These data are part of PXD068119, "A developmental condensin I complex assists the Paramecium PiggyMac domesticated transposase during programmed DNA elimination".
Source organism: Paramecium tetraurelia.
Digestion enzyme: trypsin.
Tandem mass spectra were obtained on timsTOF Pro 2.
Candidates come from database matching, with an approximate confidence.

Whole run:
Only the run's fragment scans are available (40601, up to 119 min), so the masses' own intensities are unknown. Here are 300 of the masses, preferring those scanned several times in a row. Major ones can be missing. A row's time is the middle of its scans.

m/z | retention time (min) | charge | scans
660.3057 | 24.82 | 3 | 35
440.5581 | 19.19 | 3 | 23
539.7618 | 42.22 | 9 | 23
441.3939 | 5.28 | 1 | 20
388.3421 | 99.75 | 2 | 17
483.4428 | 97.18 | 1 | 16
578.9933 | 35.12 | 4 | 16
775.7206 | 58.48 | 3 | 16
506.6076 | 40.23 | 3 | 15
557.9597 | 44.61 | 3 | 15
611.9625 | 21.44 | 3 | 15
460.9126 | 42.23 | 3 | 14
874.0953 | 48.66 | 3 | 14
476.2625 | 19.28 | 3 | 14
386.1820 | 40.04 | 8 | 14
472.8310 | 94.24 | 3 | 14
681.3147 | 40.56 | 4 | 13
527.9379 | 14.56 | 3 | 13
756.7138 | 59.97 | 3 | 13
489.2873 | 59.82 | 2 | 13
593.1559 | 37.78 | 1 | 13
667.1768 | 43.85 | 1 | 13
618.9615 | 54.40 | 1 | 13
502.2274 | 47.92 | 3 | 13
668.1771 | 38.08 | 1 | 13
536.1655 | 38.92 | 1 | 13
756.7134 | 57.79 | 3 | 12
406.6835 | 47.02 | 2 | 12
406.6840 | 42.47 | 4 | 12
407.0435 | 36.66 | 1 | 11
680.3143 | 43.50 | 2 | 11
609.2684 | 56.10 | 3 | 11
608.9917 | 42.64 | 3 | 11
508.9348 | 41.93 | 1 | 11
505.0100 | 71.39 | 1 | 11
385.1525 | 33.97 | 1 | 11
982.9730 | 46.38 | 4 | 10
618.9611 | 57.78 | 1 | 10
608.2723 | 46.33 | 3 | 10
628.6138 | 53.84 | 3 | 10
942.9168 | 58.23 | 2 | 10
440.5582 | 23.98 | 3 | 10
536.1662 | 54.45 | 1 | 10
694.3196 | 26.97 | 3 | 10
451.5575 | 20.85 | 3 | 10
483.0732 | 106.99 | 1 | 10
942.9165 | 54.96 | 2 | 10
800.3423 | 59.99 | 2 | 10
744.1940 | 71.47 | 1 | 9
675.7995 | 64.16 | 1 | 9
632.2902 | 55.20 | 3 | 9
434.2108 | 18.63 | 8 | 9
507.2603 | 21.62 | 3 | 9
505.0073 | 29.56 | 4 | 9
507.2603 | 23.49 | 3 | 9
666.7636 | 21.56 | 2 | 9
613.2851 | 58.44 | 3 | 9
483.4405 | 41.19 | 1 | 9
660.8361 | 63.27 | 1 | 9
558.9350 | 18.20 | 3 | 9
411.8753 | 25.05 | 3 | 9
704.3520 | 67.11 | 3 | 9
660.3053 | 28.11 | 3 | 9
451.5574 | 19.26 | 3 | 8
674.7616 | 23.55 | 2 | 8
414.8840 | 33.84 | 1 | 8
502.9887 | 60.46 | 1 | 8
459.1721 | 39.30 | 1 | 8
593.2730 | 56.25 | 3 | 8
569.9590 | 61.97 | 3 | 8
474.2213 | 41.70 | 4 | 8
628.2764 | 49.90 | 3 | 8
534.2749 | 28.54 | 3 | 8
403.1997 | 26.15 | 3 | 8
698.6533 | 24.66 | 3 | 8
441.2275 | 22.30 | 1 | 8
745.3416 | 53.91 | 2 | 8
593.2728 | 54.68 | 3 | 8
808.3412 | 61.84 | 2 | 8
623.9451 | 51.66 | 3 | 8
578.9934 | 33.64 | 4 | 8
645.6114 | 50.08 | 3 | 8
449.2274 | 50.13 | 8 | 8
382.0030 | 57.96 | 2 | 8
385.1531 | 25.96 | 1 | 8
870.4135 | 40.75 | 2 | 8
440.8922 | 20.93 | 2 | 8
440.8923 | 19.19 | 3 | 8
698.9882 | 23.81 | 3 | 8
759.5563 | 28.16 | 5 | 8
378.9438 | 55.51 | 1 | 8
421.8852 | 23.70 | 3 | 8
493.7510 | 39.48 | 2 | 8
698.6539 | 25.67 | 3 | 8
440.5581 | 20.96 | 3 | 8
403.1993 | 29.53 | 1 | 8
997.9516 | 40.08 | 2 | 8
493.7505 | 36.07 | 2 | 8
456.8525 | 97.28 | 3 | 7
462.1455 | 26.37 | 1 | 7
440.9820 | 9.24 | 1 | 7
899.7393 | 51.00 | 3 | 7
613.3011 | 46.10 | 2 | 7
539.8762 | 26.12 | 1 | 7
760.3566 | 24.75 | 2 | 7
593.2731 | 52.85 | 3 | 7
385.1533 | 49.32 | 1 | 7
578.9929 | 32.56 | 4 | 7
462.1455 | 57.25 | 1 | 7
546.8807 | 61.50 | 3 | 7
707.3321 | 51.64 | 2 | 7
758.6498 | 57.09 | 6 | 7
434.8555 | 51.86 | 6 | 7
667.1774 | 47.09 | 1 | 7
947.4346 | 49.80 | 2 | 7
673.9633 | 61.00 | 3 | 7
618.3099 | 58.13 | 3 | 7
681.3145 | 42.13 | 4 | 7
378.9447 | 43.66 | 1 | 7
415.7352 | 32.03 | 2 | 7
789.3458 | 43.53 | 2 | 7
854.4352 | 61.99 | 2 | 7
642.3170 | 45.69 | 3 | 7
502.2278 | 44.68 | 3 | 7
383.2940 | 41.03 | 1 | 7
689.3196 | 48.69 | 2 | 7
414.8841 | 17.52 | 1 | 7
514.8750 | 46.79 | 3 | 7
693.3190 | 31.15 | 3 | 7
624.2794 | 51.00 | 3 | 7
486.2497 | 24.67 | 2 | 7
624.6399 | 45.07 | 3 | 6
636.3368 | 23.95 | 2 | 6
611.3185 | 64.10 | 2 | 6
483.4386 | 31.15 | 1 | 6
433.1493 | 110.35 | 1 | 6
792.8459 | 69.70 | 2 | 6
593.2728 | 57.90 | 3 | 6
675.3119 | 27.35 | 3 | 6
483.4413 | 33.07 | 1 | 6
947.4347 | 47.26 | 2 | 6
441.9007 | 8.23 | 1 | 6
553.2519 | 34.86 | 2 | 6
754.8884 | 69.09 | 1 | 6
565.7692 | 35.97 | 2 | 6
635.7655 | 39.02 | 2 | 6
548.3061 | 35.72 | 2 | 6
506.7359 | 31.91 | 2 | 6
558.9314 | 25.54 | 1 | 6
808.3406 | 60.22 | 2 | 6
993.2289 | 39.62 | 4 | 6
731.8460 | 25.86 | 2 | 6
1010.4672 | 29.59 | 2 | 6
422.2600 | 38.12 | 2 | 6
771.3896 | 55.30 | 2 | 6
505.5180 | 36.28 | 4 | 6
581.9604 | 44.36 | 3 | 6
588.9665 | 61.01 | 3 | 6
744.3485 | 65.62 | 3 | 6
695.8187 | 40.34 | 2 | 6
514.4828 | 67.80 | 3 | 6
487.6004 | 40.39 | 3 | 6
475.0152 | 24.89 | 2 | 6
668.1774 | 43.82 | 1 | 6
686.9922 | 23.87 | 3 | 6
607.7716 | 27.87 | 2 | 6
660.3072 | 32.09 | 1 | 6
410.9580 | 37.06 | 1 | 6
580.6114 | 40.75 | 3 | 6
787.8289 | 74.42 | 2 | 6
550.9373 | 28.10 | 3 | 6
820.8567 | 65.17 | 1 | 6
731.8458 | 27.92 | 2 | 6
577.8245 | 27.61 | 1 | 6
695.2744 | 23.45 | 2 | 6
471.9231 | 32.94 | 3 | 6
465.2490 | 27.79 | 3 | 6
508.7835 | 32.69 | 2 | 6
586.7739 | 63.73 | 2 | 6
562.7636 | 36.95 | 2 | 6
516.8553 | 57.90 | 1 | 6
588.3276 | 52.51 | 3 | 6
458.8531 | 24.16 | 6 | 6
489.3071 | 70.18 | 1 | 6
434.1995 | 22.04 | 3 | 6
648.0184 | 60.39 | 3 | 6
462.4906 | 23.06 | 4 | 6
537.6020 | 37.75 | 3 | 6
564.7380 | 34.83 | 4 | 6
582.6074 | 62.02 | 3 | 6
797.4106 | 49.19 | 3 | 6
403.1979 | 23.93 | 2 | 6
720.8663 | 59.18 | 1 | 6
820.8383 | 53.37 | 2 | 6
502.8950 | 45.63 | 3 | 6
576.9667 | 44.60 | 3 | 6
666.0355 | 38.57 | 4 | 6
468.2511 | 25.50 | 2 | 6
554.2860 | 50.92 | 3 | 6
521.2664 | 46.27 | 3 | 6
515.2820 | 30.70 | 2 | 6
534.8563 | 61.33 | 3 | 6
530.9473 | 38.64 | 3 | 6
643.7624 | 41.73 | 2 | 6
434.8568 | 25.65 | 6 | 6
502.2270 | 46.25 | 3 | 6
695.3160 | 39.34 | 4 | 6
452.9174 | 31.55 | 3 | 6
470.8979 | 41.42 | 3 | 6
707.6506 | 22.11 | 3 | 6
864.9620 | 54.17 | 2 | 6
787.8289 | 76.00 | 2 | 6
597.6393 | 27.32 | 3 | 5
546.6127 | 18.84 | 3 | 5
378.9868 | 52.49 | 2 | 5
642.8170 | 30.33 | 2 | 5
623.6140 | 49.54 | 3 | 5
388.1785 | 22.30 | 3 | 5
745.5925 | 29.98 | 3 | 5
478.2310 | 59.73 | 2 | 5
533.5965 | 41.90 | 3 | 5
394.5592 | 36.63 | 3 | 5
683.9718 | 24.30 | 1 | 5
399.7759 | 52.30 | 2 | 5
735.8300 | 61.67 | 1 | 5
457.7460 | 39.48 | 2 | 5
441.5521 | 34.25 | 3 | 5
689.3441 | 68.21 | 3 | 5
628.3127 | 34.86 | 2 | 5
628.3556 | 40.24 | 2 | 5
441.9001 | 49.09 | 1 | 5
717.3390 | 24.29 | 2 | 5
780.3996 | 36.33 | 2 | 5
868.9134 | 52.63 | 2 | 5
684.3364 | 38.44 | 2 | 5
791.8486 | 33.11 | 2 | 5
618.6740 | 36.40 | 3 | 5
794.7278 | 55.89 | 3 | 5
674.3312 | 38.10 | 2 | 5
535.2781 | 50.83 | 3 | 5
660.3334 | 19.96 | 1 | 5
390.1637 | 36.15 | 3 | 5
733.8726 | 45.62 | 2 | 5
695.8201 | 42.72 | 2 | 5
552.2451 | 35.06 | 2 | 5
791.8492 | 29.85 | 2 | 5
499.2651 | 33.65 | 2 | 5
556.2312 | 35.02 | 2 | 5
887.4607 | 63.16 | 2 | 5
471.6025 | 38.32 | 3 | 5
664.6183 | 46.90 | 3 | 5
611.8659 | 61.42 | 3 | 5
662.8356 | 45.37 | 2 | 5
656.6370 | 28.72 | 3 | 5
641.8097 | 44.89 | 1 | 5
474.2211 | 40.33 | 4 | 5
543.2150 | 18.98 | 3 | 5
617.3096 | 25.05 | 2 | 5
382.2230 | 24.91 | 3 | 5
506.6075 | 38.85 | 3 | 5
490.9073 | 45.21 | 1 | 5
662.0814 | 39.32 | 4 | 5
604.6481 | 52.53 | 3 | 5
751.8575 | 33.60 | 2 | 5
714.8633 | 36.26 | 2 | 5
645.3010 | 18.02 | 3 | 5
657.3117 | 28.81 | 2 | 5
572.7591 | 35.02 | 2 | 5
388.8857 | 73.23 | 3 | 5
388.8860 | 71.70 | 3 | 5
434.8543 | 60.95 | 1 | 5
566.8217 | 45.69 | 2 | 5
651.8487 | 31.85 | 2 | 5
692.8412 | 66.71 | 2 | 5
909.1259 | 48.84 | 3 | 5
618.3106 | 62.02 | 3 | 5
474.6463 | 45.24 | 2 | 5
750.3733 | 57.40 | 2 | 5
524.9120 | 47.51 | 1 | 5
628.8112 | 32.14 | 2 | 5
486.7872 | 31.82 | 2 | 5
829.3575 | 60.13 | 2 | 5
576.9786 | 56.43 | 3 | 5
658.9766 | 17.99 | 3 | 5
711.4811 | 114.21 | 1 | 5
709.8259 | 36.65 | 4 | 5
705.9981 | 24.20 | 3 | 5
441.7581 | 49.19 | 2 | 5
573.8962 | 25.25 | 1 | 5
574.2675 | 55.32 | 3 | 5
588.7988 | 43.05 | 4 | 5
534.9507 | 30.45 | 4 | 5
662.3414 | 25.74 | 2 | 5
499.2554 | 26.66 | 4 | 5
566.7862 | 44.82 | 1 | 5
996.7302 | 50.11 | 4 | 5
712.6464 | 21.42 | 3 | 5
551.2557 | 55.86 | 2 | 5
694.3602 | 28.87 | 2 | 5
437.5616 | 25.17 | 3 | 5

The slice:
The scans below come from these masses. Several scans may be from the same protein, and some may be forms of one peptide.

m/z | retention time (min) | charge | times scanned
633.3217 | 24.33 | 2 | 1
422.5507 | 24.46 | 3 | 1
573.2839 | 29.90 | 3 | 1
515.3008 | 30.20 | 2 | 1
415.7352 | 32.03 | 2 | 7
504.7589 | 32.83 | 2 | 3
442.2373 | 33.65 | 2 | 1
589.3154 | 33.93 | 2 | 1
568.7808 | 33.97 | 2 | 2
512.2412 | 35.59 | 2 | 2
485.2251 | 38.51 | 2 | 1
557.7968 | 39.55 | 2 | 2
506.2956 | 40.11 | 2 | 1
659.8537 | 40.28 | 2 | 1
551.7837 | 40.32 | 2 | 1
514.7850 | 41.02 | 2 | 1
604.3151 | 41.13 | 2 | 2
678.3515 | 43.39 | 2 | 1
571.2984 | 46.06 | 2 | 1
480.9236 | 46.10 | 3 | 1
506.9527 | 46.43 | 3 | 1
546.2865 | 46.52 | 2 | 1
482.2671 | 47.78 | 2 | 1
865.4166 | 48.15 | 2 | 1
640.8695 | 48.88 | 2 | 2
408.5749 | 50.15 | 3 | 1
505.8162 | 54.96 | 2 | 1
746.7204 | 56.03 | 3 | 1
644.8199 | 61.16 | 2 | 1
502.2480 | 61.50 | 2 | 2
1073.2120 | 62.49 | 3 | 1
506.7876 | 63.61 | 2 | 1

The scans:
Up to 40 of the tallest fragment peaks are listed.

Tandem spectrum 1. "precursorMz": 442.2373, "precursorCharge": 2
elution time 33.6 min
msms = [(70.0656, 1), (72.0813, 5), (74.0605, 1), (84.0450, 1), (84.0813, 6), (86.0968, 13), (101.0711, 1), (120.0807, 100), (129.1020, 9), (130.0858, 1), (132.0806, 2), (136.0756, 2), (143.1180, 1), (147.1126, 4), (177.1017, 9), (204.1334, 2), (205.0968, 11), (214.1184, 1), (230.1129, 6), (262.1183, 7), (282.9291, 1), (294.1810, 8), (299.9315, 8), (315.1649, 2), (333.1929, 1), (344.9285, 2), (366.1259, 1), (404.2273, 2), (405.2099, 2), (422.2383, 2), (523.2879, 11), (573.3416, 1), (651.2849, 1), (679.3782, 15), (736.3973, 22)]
Marked peaks:
147.1126  y1 +K
294.1810  y2 +F
422.2383  y3 +Q
523.2879  y4 +T
679.3782  y6 +GV
736.3973  y7 +G
205.0968  b2 +FG
262.1183  b3 +G
129.1020  y1-H2O
130.0858  y1-NH3
404.2273  y3-H2O
405.2099  y3-NH3
177.1017  a2
214.1184  int GGV
230.1129  int TQ
315.1649  int GGVT
72.0813  V immonium
74.0605  T immonium
84.0450  Q-NH3 immonium
84.0813  K-NH3 immonium
101.0711  Q immonium
120.0807  F immonium
Potential peptides:
  FGGVTQFK, probability 0.99
From: Uncharacterized protein (GSPATT00011715001, A0CZC5)

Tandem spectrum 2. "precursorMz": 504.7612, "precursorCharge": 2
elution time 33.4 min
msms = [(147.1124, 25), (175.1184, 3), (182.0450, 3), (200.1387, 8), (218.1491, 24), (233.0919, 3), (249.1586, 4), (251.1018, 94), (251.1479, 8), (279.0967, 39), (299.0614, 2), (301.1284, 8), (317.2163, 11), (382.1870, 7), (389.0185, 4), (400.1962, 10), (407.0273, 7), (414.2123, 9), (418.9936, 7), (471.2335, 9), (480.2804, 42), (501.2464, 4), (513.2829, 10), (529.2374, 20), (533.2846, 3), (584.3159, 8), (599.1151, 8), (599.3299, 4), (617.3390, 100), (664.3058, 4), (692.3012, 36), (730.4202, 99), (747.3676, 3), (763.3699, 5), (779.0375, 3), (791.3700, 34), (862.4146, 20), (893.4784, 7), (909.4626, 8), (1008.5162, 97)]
Marked peaks:
147.1124  y1 +K
218.1491  y2 +A
317.2163  y3 +V
480.2804  y4 +Y
617.3390  y5 +H
730.4202  y6 +L
893.4784  y7 +Y
279.0967  b2 +DY
529.2374  b4 +LH
692.3012  b5 +Y
791.3700  b6 +V
862.4146  b7 +A
200.1387  y2-H2O
251.1018  a2
501.2464  a4
664.3058  a5
763.3699  a6
1008.5162  precursor
251.1479  int LH
301.1284  int HY
400.1962  int HYV
414.2123  int YLH
471.2335  int HYVA
513.2829  int LHYV
Potential peptides:
  DYLHYVAK, probability 0.99
From: Small ribosomal subunit protein uS17 N-terminal domain-containing protein (GSPATT00032470001, A0BVQ1)

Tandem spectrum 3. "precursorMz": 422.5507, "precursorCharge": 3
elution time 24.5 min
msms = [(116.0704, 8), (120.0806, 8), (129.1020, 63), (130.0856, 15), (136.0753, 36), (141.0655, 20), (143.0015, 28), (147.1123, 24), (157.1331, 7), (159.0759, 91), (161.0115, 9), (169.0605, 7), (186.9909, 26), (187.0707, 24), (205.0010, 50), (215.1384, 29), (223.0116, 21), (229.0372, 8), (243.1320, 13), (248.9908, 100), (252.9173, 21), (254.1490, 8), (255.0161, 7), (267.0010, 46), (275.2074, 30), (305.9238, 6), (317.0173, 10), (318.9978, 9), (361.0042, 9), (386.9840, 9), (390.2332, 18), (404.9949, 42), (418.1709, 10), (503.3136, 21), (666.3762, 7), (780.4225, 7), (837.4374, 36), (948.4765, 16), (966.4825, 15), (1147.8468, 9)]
Marked peaks:
147.1123  y1 +K
275.2074  y2 +K
390.2332  y3 +D
503.3136  y4 +I
666.3762  y5 +Y
780.4225  y6 +N
837.4374  y7 +G
966.4825  y8 +E
187.0707  b2 +DA
129.1020  y1-H2O
130.0856  y1-NH3
948.4765  y8-H2O
169.0605  b2-H2O
159.0759  a2
136.0753  Y immonium
Potential peptides:
  DAIEGNYIDKK, probability 0.99
From: Small ribosomal subunit protein uS17 N-terminal domain-containing protein (GSPATT00032470001, A0BVQ1)

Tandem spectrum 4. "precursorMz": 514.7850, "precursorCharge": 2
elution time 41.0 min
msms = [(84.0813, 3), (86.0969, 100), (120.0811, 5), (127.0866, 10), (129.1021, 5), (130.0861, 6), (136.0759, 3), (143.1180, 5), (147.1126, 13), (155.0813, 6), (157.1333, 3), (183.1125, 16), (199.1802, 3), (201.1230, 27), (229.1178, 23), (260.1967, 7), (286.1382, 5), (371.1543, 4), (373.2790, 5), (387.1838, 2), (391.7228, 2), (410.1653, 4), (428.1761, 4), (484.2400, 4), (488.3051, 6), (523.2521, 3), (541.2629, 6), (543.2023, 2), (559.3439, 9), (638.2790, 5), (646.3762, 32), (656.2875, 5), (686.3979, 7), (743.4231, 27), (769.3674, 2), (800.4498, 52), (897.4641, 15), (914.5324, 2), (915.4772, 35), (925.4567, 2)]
Marked peaks:
147.1126  y1 +K
260.1967  y2 +I
373.2790  y3 +I
488.3051  y4 +D
559.3439  y5 +A
646.3762  y6 +S
743.4231  y7 +P
800.4498  y8 +G
915.4772  y9 +D
229.1178  b2 +LD
286.1382  b3 +G
541.2629  b6 +PSA
656.2875  b7 +D
769.3674  b8 +I
129.1021  y1-H2O
130.0861  y1-NH3
391.7228  y8-H2O²⁺
897.4641  y9-H2O
523.2521  b6-H2O
638.2790  b7-H2O
201.1230  a2
127.0866  int GP-CO
155.0813  int GP
371.1543  int PSAD
387.1838  int SADI
484.2400  int PSADI
84.0813  K-NH3 immonium
86.0969  L/I immonium
Potential peptides:
  LDGPSADIIK, probability 0.99
From: Chromosome undetermined scaffold_25, whole genome shotgun sequence (ku70-2, Q4LBE8)

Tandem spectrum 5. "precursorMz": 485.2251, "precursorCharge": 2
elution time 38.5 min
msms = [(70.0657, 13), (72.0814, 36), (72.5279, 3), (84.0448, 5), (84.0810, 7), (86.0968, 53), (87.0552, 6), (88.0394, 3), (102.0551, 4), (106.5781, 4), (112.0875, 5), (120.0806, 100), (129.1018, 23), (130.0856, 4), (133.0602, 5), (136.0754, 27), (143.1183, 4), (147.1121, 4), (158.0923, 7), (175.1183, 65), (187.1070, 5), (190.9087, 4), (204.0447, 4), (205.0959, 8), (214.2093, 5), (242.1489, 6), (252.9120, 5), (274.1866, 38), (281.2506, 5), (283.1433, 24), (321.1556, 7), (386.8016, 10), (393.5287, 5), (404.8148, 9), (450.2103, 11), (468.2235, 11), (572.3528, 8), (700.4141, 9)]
Marked peaks: -
Potential peptides: unidentified

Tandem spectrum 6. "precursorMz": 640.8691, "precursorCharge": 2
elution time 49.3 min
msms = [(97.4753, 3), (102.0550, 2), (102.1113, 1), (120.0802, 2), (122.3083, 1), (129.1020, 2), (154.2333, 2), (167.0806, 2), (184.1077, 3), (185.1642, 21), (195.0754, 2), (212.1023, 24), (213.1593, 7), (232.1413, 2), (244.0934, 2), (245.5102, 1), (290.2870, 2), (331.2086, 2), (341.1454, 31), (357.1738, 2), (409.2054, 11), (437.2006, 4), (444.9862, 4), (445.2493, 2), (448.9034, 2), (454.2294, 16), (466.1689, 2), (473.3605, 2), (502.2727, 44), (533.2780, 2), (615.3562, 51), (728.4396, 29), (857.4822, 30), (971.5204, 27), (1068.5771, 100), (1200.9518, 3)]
Marked peaks: -
Potential peptides: unassigned

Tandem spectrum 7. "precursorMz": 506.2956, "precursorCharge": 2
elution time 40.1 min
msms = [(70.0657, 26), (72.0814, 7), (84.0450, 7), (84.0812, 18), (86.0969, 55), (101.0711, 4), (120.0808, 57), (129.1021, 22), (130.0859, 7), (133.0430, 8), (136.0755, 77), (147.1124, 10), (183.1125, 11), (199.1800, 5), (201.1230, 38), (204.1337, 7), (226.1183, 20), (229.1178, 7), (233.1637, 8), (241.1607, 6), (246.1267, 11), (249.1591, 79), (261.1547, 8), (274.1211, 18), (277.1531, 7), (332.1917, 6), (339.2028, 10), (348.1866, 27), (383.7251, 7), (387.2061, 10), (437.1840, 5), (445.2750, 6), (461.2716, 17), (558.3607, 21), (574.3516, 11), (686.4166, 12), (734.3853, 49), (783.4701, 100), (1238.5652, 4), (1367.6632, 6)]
Marked peaks:
147.1124  y1 +K
204.1337  y2 +G
332.1917  y3 +Q
445.2750  y4 +L
558.3607  y5 +L
686.4166  y6 +Q
783.4701  y7 +P
229.1178  b2 +EV
129.1021  y1-H2O
130.0859  y1-NH3
383.7251  y7-NH3²⁺
201.1230  a2
339.2028  int PQL
70.0657  P immonium
72.0814  V immonium
84.0450  E-H2O immonium
84.0812  K-NH3 immonium
86.0969  L/I immonium
101.0711  Q immonium
Potential peptides:
  EVPQLLQGK, probability 0.99
From: Uncharacterized protein (GSPATT00011715001, A0CZC5)

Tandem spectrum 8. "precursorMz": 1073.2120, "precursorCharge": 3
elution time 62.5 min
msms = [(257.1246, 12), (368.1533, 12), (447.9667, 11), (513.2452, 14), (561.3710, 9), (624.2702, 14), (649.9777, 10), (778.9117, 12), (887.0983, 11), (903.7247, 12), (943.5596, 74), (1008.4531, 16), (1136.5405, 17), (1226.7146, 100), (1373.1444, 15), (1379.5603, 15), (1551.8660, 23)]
Marked peaks:
943.5596  y8
1226.7146  y11 +PSV
1551.8660  y14 +PLD
257.1246  b2 +QQ
513.2452  b4 +QQ
368.1533  b3-NH3
624.2702  b5-NH3
1008.4531  b8-NH3
Potential peptides:
  QQQQQQQQQQQQEPLDPSVPVYQPVLK, probability 0.60
  none of these, probability 0.40
From: Nuclear migration protein nudC (GSPATT00005421001, A0BQ53), if the peptide is right

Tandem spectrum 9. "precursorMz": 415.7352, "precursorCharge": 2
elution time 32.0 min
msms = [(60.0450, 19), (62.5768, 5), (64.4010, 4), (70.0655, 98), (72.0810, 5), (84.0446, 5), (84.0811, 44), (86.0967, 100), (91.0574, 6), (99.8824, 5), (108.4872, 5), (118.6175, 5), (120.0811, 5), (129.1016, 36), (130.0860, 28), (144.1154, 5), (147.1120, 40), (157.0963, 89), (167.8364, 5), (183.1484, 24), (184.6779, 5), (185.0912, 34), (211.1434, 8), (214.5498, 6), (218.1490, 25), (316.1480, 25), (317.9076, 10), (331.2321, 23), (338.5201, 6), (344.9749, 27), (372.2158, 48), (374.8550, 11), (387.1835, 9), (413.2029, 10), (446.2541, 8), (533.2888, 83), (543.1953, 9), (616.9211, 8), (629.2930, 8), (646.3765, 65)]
Marked peaks:
147.1120  y1 +K
218.1490  y2 +A
331.2321  y3 +I
446.2541  y4 +D
533.2888  y5 +S
646.3765  y6 +L
372.2158  y7²⁺ +P
185.0912  b2 +SP
129.1016  y1-H2O
130.0860  y1-NH3
60.0450  a1
157.0963  a2
183.1484  int PL-CO
211.1434  int PL
316.1480  int LSD
387.1835  int SDIA
413.2029  int PLSD
70.0655  P immonium
84.0811  K-NH3 immonium
86.0967  L/I immonium
Potential peptides:
  SPLSDIAK, probability 0.99
From: Trichocyst matrix protein (GSPATT00028551001, A0BG49)

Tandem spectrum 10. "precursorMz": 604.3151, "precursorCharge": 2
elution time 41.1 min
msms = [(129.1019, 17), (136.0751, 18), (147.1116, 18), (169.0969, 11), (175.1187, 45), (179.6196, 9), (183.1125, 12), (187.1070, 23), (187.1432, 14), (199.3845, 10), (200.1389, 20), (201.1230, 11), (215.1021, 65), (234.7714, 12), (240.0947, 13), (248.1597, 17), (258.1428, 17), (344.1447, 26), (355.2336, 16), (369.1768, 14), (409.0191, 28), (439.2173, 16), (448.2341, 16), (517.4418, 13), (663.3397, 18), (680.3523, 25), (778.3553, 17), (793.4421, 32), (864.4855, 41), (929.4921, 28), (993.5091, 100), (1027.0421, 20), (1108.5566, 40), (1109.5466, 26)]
Marked peaks:
147.1116  y1 +K
439.2173  y3 +YE
680.3523  y5 +QI
793.4421  y6 +I
864.4855  y7 +A
993.5091  y8 +E
1108.5566  y9 +D
215.1021  b2 +VD
344.1447  b3 +E
129.1019  y1-H2O
258.1428  y2-H2O
663.3397  y5-NH3
187.1070  a2
355.2336  int IQI
136.0751  Y immonium
Potential peptides:
  VDEAIQIYEK, probability 0.99
From: Hsp70-Hsp90 organising protein (GSPATT00024144001, A0E7Z9)

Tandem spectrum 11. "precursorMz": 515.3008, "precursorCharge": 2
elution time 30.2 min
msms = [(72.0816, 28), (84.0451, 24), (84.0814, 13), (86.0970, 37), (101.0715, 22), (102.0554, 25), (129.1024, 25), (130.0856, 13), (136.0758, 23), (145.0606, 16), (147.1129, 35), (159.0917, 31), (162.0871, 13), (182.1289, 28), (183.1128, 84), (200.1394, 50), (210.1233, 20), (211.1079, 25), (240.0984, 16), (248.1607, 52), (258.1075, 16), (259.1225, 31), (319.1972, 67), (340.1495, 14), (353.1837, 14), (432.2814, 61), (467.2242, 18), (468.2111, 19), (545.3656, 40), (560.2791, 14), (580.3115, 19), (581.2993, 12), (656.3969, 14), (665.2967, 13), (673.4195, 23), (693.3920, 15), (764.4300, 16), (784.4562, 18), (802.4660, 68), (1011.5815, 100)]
Marked peaks:
147.1129  y1 +K
248.1607  y2 +T
319.1972  y3 +A
432.2814  y4 +L
545.3656  y5 +I
673.4195  y6 +Q
802.4660  y7 +E
129.1024  y1-H2O
130.0856  y1-NH3
656.3969  y6-NH3
784.4562  y7-H2O
210.1233  b2-H2O
211.1079  b2-NH3
340.1495  b3-NH3
467.2242  b4-H2O
468.2111  b4-NH3
580.3115  b5-H2O
693.3920  b6-H2O
764.4300  b7-H2O
101.0715  a1
200.1394  a2
240.0984  int EQ-H2O
258.1075  int EQ
72.0816  V immonium
84.0451  E-H2O immonium
84.0814  K-NH3 immonium
86.0970  L/I immonium
102.0554  E immonium
Potential peptides:
  QVEQILATK, probability 0.99
From: Trichocyst matrix protein (GSPATT00028551001, A0BG49)

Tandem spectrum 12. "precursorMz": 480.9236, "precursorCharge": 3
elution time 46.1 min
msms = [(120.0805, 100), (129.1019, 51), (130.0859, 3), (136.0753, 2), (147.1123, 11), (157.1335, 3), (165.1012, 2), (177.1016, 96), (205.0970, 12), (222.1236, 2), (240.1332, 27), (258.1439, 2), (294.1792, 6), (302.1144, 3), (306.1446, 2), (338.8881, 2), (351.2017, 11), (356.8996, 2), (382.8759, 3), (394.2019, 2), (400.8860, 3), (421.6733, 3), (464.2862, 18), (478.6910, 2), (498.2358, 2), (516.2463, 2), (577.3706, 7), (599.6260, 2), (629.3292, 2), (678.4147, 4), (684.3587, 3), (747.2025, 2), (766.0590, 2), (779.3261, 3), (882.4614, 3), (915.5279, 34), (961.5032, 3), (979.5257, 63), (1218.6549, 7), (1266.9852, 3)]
Marked peaks:
147.1123  y1 +K
294.1792  y2 +F
351.2017  y3 +G
464.2862  y4 +I
577.3706  y5 +L
678.4147  y6 +T
882.4614  y8 +GM(ox)
979.5257  y9 +P
205.0970  b2 +GF
129.1019  y1-H2O
130.0859  y1-NH3
915.5279  y9-CH4SO
961.5032  y9-H2O
1218.6549  y11-H2O
177.1016  a2
306.1446  a3
240.1332  int EK-H2O
258.1439  int EK
302.1144  int PGM(ox)
516.2463  int PGM(ox)TL
629.3292  int PGM(ox)TLI
120.0805  F immonium
Potential peptides:
  GFEKPGM(ox)TLIGFK, probability 0.99
From: Chromosome undetermined scaffold_25, whole genome shotgun sequence (ku70-2, Q4LBE8)

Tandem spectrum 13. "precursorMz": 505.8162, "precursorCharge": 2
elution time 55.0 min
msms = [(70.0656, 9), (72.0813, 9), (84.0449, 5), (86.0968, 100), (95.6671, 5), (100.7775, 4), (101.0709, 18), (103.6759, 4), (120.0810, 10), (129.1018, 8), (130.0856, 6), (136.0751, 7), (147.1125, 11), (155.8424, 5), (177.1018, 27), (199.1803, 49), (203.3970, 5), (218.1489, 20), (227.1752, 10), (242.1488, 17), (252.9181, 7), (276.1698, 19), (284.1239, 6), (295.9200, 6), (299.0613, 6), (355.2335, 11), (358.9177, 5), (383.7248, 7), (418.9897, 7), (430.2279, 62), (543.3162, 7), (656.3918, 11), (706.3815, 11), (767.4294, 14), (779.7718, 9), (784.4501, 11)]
Marked peaks:
147.1125  y1 +K
218.1489  y2 +A
430.2279  y4 +PD
543.3162  y5 +I
656.3918  y6 +L
784.4501  y7 +Q
227.1752  b2 +IL
355.2335  b3 +Q
129.1018  y1-H2O
130.0856  y1-NH3
767.4294  y7-NH3
383.7248  y7-H2O²⁺
199.1803  a2
242.1488  int LQ
284.1239  int PDA
70.0656  P immonium
84.0449  Q-NH3 immonium
86.0968  L/I immonium
101.0709  Q immonium
Potential peptides:
  ILQLIPDAK, probability 0.99
From: Extradiol ring-cleavage dioxygenase class III enzyme subunit B domain-containing protein (GSPATT00004613001, A0BDA2)

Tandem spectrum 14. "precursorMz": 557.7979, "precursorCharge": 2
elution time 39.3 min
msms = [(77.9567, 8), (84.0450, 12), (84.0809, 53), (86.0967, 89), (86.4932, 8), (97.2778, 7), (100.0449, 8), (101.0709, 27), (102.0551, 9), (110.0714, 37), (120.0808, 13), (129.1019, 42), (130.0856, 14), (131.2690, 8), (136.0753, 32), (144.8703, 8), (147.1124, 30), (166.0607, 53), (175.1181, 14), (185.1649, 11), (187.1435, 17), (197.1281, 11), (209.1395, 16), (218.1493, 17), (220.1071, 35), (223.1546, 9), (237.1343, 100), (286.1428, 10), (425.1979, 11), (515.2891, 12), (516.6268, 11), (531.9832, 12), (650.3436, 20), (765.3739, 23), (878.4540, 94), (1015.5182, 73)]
Marked peaks:
147.1124  y1 +K
218.1493  y2 +A
650.3436  y6
765.3739  y7 +D
878.4540  y8 +I
1015.5182  y9 +H
237.1343  b2 +VH
129.1019  y1-H2O
130.0856  y1-NH3
209.1395  a2
84.0450  E-H2O immonium
84.0809  K-NH3 immonium
86.0967  L/I immonium
102.0551  E immonium
110.0714  H immonium
120.0808  F immonium
Potential peptides:
  VHIDFGEVAK, probability 0.99
From: Uncharacterized protein (GSPATT00011715001, A0CZC5)

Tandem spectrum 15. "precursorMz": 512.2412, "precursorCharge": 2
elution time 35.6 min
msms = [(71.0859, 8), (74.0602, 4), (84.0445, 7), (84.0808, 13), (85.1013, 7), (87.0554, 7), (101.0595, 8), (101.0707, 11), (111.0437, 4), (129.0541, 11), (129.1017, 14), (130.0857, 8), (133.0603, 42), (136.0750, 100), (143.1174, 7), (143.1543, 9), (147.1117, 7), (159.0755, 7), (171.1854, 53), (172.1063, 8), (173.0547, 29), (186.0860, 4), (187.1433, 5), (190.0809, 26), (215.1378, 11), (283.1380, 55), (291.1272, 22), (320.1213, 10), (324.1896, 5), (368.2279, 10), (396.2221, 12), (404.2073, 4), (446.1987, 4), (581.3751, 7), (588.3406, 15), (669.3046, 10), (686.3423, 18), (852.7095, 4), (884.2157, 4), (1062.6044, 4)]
Marked peaks: -
Potential peptides: no peptide assigned

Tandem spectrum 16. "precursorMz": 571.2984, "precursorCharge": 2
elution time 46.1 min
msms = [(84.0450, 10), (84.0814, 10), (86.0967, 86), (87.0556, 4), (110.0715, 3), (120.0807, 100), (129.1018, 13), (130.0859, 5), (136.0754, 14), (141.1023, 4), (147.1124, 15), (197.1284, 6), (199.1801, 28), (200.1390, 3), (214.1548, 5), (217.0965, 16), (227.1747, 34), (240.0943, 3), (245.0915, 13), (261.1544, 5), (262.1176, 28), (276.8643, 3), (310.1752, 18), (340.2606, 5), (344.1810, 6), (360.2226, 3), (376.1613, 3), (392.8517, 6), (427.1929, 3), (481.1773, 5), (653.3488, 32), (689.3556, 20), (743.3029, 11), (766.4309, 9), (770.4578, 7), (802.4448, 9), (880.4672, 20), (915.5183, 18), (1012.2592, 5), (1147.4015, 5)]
Marked peaks:
147.1124  y1 +K
310.1752  y2 +Y
653.3488  y5 +TEI
766.4309  y6 +I
880.4672  y7 +N
262.1176  b2 +FN
376.1613  b3 +N
129.1018  y1-H2O
130.0859  y1-NH3
245.0915  b2-NH3
344.1810  int ITE
84.0450  E-H2O immonium
84.0814  K-NH3 immonium
86.0967  L/I immonium
87.0556  N immonium
120.0807  F immonium
136.0754  Y immonium
Potential peptides:
  FNNITEIYK, probability 0.99
From: Chromosome undetermined scaffold_25, whole genome shotgun sequence (ku70-2, Q4LBE8)

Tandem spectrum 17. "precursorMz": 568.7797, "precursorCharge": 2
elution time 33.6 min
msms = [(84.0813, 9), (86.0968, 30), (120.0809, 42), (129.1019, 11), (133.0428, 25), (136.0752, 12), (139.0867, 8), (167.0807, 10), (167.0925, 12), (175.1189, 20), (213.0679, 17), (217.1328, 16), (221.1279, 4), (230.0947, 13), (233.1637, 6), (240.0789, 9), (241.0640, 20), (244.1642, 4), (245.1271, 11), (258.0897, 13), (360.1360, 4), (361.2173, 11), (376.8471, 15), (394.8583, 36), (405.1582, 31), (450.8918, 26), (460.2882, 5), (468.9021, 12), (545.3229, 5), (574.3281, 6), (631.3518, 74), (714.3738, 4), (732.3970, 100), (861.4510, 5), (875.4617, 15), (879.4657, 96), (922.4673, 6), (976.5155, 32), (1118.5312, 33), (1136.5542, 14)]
Marked peaks:
175.1189  y1 +R
361.2173  y3 +SV
460.2882  y4 +V
574.3281  y5 +N
631.3518  y6 +G
732.3970  y7 +T
879.4657  y8 +F
976.5155  y9 +P
258.0897  b2 +C(cam)P
405.1582  b3 +F
861.4510  y8-H2O
240.0789  b2-H2O
133.0428  a1
230.0947  a2
1136.5542  precursor
217.1328  int PF-CO
245.1271  int PF
120.0809  F immonium
Potential peptides:
  C(cam)PFTGNVSVR, probability 0.99
From: Small ribosomal subunit protein uS17 N-terminal domain-containing protein (GSPATT00032470001, A0BVQ1)

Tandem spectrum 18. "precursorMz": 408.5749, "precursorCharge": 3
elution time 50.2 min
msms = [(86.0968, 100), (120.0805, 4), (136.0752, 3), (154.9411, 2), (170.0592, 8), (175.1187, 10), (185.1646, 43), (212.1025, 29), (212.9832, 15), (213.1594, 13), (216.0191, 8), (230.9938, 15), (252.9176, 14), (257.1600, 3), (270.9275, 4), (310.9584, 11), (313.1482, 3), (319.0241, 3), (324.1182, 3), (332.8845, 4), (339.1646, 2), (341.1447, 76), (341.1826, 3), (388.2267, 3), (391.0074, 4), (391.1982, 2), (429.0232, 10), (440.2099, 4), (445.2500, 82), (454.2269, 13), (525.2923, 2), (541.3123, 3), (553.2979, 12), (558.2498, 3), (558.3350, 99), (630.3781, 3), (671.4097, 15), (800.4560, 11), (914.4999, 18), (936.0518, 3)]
Marked peaks:
175.1187  y1 +R
388.2267  y3 +NV
445.2500  y4 +G
558.3350  y5 +I
671.4097  y6 +I
800.4560  y7 +E
914.4999  y8 +N
213.1594  b2 +VI
553.2979  b5 +PNE
257.1600  y2-NH3
541.3123  y5-NH3
185.1646  a2
212.1025  int PN
341.1447  int PNE
454.2269  int IPNE
86.0968  L/I immonium
Potential peptides:
  VIPNEIIGNVR, probability 0.99
From: Small ribosomal subunit protein uS17 N-terminal domain-containing protein (GSPATT00032470001, A0BVQ1)

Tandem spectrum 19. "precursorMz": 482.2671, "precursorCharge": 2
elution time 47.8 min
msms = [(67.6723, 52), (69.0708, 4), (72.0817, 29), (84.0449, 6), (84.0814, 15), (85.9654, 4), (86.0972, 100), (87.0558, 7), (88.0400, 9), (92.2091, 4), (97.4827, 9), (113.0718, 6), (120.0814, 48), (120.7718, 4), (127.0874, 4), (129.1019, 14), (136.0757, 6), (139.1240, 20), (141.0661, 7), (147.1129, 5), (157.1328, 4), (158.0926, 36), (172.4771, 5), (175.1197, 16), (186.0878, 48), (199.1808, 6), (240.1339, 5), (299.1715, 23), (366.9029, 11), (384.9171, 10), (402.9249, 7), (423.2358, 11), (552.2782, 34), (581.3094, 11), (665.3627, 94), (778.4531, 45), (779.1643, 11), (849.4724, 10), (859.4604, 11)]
Marked peaks:
175.1197  y1 +R
423.2358  y3 +FT
552.2782  y4 +E
665.3627  y5 +L
778.4531  y6 +I
186.0878  b2 +NA
299.1715  b3 +I
87.0558  a1
158.0926  a2
84.0449  E-H2O immonium
86.0972  L/I immonium
120.0814  F immonium
Potential peptides:
  NAILEFTR, probability 0.99
From: Phosphofructokinase domain-containing protein (GSPATT00020970001, A0DWB1)

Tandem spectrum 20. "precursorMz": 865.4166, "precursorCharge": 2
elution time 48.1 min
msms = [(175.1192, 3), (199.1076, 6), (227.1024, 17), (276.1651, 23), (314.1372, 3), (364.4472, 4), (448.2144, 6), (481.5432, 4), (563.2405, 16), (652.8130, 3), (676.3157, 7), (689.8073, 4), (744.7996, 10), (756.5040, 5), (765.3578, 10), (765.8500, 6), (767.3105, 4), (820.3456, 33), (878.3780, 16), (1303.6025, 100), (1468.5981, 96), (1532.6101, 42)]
Marked peaks:
175.1192  y1 +R
276.1651  y2 +T
448.2144  y4 +GD
563.2405  y5 +D
676.3157  y6 +L
878.3780  y8 +SD
1303.6025  y12
765.3578  y14²⁺ +PE
199.1076  int PE-CO
227.1024  int PE
Potential peptides:
  ISPEPSQLSDLDGDTR, probability 0.99
From: Nuclear migration protein nudC (GSPATT00005421001, A0BQ53)

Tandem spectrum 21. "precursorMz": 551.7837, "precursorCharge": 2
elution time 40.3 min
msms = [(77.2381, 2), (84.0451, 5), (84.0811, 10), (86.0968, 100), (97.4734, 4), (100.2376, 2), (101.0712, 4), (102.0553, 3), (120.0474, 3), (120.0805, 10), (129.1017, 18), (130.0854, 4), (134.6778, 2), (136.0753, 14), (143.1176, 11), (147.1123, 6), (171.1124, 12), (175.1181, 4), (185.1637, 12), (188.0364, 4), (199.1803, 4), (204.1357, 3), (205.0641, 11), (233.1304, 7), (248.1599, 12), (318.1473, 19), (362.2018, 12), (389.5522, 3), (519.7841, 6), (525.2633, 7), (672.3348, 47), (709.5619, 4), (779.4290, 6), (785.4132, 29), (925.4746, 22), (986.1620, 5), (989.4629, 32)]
Marked peaks:
147.1123  y1 +K
248.1599  y2 +T
362.2018  y3 +N
525.2633  y4 +Y
672.3348  y5 +F
785.4132  y6 +I
989.4629  y8 +GM(ox)
171.1124  b2 +IG
318.1473  b3 +M(ox)
129.1017  y1-H2O
130.0854  y1-NH3
925.4746  y8-CH4SO
143.1176  a2
519.7841  precursor-CH4SO²⁺
205.0641  int GM(ox)
84.0811  K-NH3 immonium
86.0968  L/I immonium
120.0805  F immonium
136.0753  Y immonium
Potential peptides:
  IGM(ox)IFYNTK, probability 0.99
From: Chromosome undetermined scaffold_25, whole genome shotgun sequence (ku70-2, Q4LBE8)

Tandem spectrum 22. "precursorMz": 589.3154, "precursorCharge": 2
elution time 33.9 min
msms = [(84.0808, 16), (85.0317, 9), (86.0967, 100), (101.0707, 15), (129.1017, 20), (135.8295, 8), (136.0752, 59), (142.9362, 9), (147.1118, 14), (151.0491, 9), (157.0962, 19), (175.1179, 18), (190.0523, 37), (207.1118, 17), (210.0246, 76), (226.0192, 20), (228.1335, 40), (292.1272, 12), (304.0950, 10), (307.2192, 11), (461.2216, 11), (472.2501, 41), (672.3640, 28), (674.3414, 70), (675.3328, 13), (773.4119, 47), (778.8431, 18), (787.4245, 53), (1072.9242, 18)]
Marked peaks:
147.1118  y1 +K
674.3414  y7
787.4245  y8 +I
157.0962  b2 +VG
228.1335  b3 +A
129.1017  a2
292.1272  int GAY
84.0808  K-NH3 immonium
86.0967  L/I immonium
136.0752  Y immonium
Potential peptides:
  VGAYIGNVDAAK, probability 0.99
From: LamG-like jellyroll fold domain-containing protein (GSPATT00006906001, A0C9Y2)

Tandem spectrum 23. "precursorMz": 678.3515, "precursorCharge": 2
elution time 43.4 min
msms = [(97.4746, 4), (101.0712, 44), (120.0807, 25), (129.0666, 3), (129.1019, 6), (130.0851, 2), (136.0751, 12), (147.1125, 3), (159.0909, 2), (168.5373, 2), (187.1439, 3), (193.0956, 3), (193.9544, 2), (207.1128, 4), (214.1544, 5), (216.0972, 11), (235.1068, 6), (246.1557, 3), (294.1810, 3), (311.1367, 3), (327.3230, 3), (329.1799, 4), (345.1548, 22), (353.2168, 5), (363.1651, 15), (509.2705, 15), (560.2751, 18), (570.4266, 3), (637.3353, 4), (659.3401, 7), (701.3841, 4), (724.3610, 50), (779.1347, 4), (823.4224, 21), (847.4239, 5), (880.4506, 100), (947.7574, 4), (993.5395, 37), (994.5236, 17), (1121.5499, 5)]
Marked peaks:
147.1125  y1 +K
294.1810  y2 +F
509.2705  y4 +TN
637.3353  y5 +Q
724.3610  y6 +S
823.4224  y7 +V
880.4506  y8 +G
993.5395  y9 +L
235.1068  b2 +FS
363.1651  b3 +Q
847.4239  b8
129.1019  y1-H2O
130.0851  y1-NH3
345.1548  b3-H2O
207.1128  a2
216.0972  int SQ
329.1799  int SQL
101.0712  Q immonium
120.0807  F immonium
Potential peptides:
  FSQLGVSQTNFK, probability 0.99
From: Clathrin heavy chain (GSPATT00038372001, A0CHK3)

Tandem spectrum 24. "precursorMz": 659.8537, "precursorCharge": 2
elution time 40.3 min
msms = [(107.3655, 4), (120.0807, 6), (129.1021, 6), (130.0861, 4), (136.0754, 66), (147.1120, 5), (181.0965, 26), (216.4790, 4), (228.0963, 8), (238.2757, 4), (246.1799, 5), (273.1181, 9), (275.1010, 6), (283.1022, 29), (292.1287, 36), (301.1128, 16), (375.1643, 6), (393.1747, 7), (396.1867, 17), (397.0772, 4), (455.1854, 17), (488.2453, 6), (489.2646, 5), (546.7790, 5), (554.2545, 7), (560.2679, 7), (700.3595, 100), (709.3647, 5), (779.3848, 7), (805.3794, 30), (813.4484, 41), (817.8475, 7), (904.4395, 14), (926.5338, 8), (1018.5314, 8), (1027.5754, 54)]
Marked peaks:
147.1120  y1 +K
246.1799  y2 +V
489.2646  y4 +QD
700.3595  y6 +PN
813.4484  y7 +L
926.5338  y8 +I
1027.5754  y9 +T
292.1287  b2 +YQ
393.1747  b3 +T
129.1021  y1-H2O
130.0861  y1-NH3
275.1010  b2-NH3
375.1643  b3-H2O
488.2453  b4-H2O
455.1854  int PNQD
554.2545  int PNQDV
136.0754  Y immonium
Potential peptides:
  YQTILPNQDVK, probability 0.99
From: Myb-like domain-containing protein (GSPATT00012175001, A0D0Q6)

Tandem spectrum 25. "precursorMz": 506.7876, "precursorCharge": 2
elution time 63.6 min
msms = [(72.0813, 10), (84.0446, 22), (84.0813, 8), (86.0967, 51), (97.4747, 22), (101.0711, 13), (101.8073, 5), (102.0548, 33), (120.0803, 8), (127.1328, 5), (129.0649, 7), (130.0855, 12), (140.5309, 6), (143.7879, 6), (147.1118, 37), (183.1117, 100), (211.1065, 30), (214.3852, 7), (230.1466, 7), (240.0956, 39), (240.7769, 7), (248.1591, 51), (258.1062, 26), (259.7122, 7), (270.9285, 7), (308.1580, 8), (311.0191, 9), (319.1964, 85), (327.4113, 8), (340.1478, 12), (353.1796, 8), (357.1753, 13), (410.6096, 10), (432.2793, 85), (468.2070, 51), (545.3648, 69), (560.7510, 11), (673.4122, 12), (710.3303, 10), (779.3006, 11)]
Relative to scan 11, the neutral mass is about 17.03 Da lighter. Shared peaks include that scan's y1, y2, y3, y4 and y5.
Marked peaks:
147.1118  y1 +K
248.1591  y2 +T
319.1964  y3 +A
432.2793  y4 +L
545.3648  y5 +I
211.1065  b2 +(pyro)-QV
340.1478  b3 +E
468.2070  b4 +Q
130.0855  y1-NH3
230.1466  y2-H2O
84.0446  a1
183.1117  a2
240.0956  int EQ-H2O
258.1062  int EQ
357.1753  int VEQ
72.0813  V immonium
84.0813  K-NH3 immonium
86.0967  L/I immonium
101.0711  Q immonium
102.0548  E immonium
Potential peptides:
  (pyro)-QVEQILATK, probability 0.99
From: Trichocyst matrix protein (GSPATT00028551001, A0BG49)

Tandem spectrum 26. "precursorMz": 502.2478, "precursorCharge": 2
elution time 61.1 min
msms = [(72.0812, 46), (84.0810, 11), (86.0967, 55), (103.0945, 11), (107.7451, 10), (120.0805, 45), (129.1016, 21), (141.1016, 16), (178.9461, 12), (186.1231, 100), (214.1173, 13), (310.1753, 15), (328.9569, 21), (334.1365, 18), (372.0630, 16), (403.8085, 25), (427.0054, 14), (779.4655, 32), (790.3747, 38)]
Marked peaks:
310.1753  y2 +YK
790.3747  y6
214.1173  b2 +NV
129.1016  y1-H2O
186.1231  a2
72.0812  V immonium
84.0810  K-NH3 immonium
120.0805  F immonium
Potential peptides:
  NVFDAFYK, probability 0.85
  none of these, probability 0.15
From: Uncharacterized protein (GSPATT00002433001, A0DGY7)

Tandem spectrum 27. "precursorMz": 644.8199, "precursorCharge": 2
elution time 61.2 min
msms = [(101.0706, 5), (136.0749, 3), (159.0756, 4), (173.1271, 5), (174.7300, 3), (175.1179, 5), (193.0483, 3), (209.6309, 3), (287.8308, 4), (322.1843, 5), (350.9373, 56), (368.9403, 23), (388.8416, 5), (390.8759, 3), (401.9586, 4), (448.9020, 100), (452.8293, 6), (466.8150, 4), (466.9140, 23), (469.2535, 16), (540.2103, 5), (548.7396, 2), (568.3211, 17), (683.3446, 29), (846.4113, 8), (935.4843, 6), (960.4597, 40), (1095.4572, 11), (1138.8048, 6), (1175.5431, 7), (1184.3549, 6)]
Marked peaks:
175.1179  y1 +R
322.1843  y2 +F
469.2535  y3 +F
568.3211  y4 +V
683.3446  y5 +D
846.4113  y6 +Y
960.4597  y7 +N
1175.5431  y9 +SQ
173.1271  a2
101.0706  Q immonium
136.0749  Y immonium
Potential peptides:
  LSQNYDVFFR, probability 0.99
From: Uncharacterized protein (GSPATT00011715001, A0CZC5)

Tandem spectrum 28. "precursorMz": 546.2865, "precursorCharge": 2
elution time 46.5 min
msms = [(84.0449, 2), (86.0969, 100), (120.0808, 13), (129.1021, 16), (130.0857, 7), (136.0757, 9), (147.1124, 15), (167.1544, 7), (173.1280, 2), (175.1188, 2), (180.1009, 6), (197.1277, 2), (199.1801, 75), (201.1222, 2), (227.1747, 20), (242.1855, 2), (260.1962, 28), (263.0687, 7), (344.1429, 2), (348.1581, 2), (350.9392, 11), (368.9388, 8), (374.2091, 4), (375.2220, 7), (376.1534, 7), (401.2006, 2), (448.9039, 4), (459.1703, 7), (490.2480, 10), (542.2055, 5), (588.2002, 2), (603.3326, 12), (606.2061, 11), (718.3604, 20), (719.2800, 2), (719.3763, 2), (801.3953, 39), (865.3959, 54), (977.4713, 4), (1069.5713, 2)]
Marked peaks:
147.1124  y1 +K
260.1962  y2 +I
375.2220  y3 +D
490.2480  y4 +D
603.3326  y5 +I
718.3604  y6 +D
865.3959  y7 +M(ox)
227.1747  b2 +LI
374.2091  b3 +M(ox)
129.1021  y1-H2O
130.0857  y1-NH3
242.1855  y2-H2O
801.3953  y7-CH4SO
199.1801  a2
263.0687  int M(ox)D
344.1429  int DID
376.1534  int IM(ox)D
459.1703  int DIDD
86.0969  L/I immonium
Potential peptides:
  LIM(ox)DIDDIK, probability 0.99
From: Chromosome undetermined scaffold_25, whole genome shotgun sequence (ku70-2, Q4LBE8)

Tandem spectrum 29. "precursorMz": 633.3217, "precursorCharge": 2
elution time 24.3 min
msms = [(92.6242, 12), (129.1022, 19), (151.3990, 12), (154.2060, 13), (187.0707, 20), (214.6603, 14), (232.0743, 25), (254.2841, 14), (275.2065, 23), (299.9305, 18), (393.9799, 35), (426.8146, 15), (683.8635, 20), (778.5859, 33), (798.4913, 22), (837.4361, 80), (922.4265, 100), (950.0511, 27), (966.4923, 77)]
Same neutral mass as scan 3, at another charge and at about the same time. Shared peaks include scan 3's b2, y2, y7 and y8.
Marked peaks:
275.2065  y2 +KK
837.4361  y7
966.4923  y8 +E
187.0707  b2 +DA
129.1022  y1-H2O
Potential peptides:
  DAIEGNYIDKK, probability 0.90
From: Small ribosomal subunit protein uS17 N-terminal domain-containing protein (GSPATT00032470001, A0BVQ1)

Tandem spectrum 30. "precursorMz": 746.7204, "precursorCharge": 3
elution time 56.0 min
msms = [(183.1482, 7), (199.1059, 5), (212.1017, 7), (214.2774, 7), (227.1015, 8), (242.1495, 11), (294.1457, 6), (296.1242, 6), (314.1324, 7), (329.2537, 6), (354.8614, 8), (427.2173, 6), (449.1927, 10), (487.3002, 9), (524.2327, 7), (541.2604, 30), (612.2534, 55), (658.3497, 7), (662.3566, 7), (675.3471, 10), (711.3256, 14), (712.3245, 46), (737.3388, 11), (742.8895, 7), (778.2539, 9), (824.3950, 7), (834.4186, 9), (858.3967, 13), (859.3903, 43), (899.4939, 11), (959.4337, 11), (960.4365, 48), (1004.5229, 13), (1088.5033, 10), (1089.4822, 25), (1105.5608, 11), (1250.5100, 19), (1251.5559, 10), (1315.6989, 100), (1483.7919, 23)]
Marked peaks:
662.3566  y5
834.4186  y7 +GD
1004.5229  y9 +GL
1105.5608  y10 +T
1315.6989  y12 +PL
658.3497  y12²⁺
1483.7919  y14 +PA
899.4939  y17²⁺ +SLN
294.1457  b3-H2O
737.3388  b7-H2O
296.1242  int PES-H2O
314.1324  int PES
427.2173  int PESL
541.2604  int PESLN
Potential peptides:
  (ac)-ATPESLNPAPLTGLGDHSYKK, probability 0.90
From: Uncharacterized protein (GSPATT00011715001, A0CZC5)

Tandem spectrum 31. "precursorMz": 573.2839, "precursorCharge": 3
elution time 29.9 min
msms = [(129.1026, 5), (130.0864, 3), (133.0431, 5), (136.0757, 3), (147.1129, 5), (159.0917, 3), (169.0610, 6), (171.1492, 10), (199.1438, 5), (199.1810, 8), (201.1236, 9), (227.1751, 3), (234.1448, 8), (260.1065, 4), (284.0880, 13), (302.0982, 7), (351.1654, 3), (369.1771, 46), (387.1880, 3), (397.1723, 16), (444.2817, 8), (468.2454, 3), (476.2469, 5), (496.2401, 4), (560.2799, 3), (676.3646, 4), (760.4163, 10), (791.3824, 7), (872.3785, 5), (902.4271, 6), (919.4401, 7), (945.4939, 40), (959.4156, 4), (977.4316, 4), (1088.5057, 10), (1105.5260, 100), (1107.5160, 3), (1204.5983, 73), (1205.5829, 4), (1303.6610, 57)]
Marked peaks:
147.1129  y1 +K
234.1448  y2 +S
444.2817  y4 +PL
760.4163  y6 +C(cam)R
945.4939  y8 +GQ
1105.5260  y9 +C(cam)
1204.5983  y10 +V
1303.6610  y11 +V
302.0982  b3 +EGD
129.1026  y1-H2O
130.0864  y1-NH3
1088.5057  y9-NH3
169.0610  b2-H2O
284.0880  b3-H2O
397.1723  b4-H2O
496.2401  b5-H2O
171.1492  int VV-CO
199.1438  int VV
201.1236  int LS
260.1065  int VC(cam)
133.0431  C(cam) immonium
Potential peptides:
  EGDIVVC(cam)GQC(cam)RPLSK, probability 0.99
From: Small ribosomal subunit protein uS17 N-terminal domain-containing protein (GSPATT00032470001, A0BVQ1)

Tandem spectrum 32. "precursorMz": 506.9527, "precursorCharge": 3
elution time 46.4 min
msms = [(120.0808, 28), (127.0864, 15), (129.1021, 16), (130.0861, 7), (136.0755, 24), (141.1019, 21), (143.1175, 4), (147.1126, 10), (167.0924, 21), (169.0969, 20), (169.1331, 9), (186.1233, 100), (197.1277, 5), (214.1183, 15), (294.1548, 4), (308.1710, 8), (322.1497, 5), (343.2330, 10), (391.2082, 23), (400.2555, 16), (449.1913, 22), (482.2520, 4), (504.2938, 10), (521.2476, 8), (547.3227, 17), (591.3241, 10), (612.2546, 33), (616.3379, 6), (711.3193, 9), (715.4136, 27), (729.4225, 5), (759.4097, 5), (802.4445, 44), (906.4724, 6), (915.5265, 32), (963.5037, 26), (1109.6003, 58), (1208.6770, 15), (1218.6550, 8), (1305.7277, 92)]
Marked peaks:
147.1126  y1 +K
343.2330  y3 +PV
400.2555  y4 +G
547.3227  y5 +F
715.4136  y7 +PA
802.4445  y8 +S
915.5265  y9 +I
1109.6003  y10 +H(cam)
1208.6770  y11 +V
1305.7277  y12 +P
214.1183  b2 +NV
129.1021  y1-H2O
130.0861  y1-NH3
186.1233  a2
141.1019  int PA-CO
169.0969  int PA
169.1331  int VP-CO
197.1277  int VP
294.1548  int VH(cam)
308.1710  int H(cam)I
391.2082  int PVH(cam)
504.2938  int PVH(cam)I
591.3241  int PVH(cam)IS
120.0808  F immonium
Potential peptides:
  NVPVH(cam)ISPAFGPVK, probability 0.85
  none of these, probability 0.15
From: Small ribosomal subunit protein uS17 N-terminal domain-containing protein (GSPATT00032470001, A0BVQ1)

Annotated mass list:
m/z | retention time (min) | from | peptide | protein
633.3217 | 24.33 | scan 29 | DAIEGNYIDKK | Small ribosomal subunit protein uS17 N-terminal domain-containing protein (A0BVQ1)
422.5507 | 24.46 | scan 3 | DAIEGNYIDKK | Small ribosomal subunit protein uS17 N-terminal domain-containing protein (A0BVQ1)
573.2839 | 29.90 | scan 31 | EGDIVVC(cam)GQC(cam)RPLSK | Small ribosomal subunit protein uS17 N-terminal domain-containing protein (A0BVQ1)
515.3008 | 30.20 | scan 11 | QVEQILATK | Trichocyst matrix protein (A0BG49)
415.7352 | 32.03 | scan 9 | SPLSDIAK | Trichocyst matrix protein (A0BG49)
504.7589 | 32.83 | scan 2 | DYLHYVAK | Small ribosomal subunit protein uS17 N-terminal domain-containing protein (A0BVQ1)
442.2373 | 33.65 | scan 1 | FGGVTQFK | Uncharacterized protein (A0CZC5)
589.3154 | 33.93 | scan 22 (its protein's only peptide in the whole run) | VGAYIGNVDAAK | LamG-like jellyroll fold domain-containing protein (A0C9Y2) (rests on one peptide)
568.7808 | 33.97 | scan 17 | C(cam)PFTGNVSVR | Small ribosomal subunit protein uS17 N-terminal domain-containing protein (A0BVQ1)
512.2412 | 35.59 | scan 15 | unassigned | -
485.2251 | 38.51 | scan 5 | unassigned | -
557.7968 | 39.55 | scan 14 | VHIDFGEVAK | Uncharacterized protein (A0CZC5)
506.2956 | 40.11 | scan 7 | EVPQLLQGK | Uncharacterized protein (A0CZC5)
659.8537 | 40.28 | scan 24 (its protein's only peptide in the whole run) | YQTILPNQDVK | Myb-like domain-containing protein (A0D0Q6) (rests on one peptide)
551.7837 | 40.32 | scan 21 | IGM(ox)IFYNTK | ku70-2
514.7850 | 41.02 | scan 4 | LDGPSADIIK | ku70-2
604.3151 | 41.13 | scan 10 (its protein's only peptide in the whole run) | VDEAIQIYEK | Hsp70-Hsp90 organising protein (A0E7Z9) (rests on one peptide)
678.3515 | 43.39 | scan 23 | FSQLGVSQTNFK | Clathrin heavy chain (A0CHK3)
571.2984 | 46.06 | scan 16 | FNNITEIYK | ku70-2
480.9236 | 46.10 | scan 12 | GFEKPGM(ox)TLIGFK | ku70-2
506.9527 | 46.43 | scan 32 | NVPVH(cam)ISPAFGPVK | Small ribosomal subunit protein uS17 N-terminal domain-containing protein (A0BVQ1)
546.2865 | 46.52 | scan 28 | LIM(ox)DIDDIK | ku70-2
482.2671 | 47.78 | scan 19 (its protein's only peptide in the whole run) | NAILEFTR | Phosphofructokinase domain-containing protein (A0DWB1) (rests on one peptide)
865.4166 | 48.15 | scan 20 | ISPEPSQLSDLDGDTR | Nuclear migration protein nudC (A0BQ53)
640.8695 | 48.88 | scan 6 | unassigned | -
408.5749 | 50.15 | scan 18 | VIPNEIIGNVR | Small ribosomal subunit protein uS17 N-terminal domain-containing protein (A0BVQ1)
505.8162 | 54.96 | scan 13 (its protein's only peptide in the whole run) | ILQLIPDAK | Extradiol ring-cleavage dioxygenase class III enzyme subunit B domain-containing protein (A0BDA2) (rests on one peptide)
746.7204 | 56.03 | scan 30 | (ac)-ATPESLNPAPLTGLGDHSYKK | Uncharacterized protein (A0CZC5)
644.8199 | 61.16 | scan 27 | LSQNYDVFFR | Uncharacterized protein (A0CZC5)
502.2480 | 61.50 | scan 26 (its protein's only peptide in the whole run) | NVFDAFYK | Uncharacterized protein (A0DGY7) (rests on one peptide)
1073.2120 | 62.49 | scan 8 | QQQQQQQQQQQQEPLDPSVPVYQPVLK (uncertain) | Nuclear migration protein nudC (A0BQ53), if the peptide is right
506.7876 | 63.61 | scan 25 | (pyro)-QVEQILATK | Trichocyst matrix protein (A0BG49)

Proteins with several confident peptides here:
- Scans 1, 7, 14, 27 and 30: 5 peptides of Uncharacterized protein (GSPATT00011715001, A0CZC5). These scans cover residues 2-22, 86-95, 122-129, 184-193 and 204-212 of its 310 residues.
- Scans 2, 3, 17, 18, 29, 31 and 32: 6 peptides of Small ribosomal subunit protein uS17 N-terminal domain-containing protein (GSPATT00032470001, A0BVQ1). These scans cover residues 76-96, 118-125, 135-163 and 172-182 of its 188 residues.
- Scans 4, 12, 16, 21 and 28: 5 peptides of Chromosome undetermined scaffold_25, whole genome shotgun sequence (ku70-2, Q4LBE8). These scans cover residues 86-94, 102-120, 257-265 and 336-348 of its 603 residues.
- Scans 9, 11 and 25: 2 peptides of Trichocyst matrix protein (GSPATT00028551001, A0BG49). These scans cover residues 56-63 and 333-341 of its 354 residues.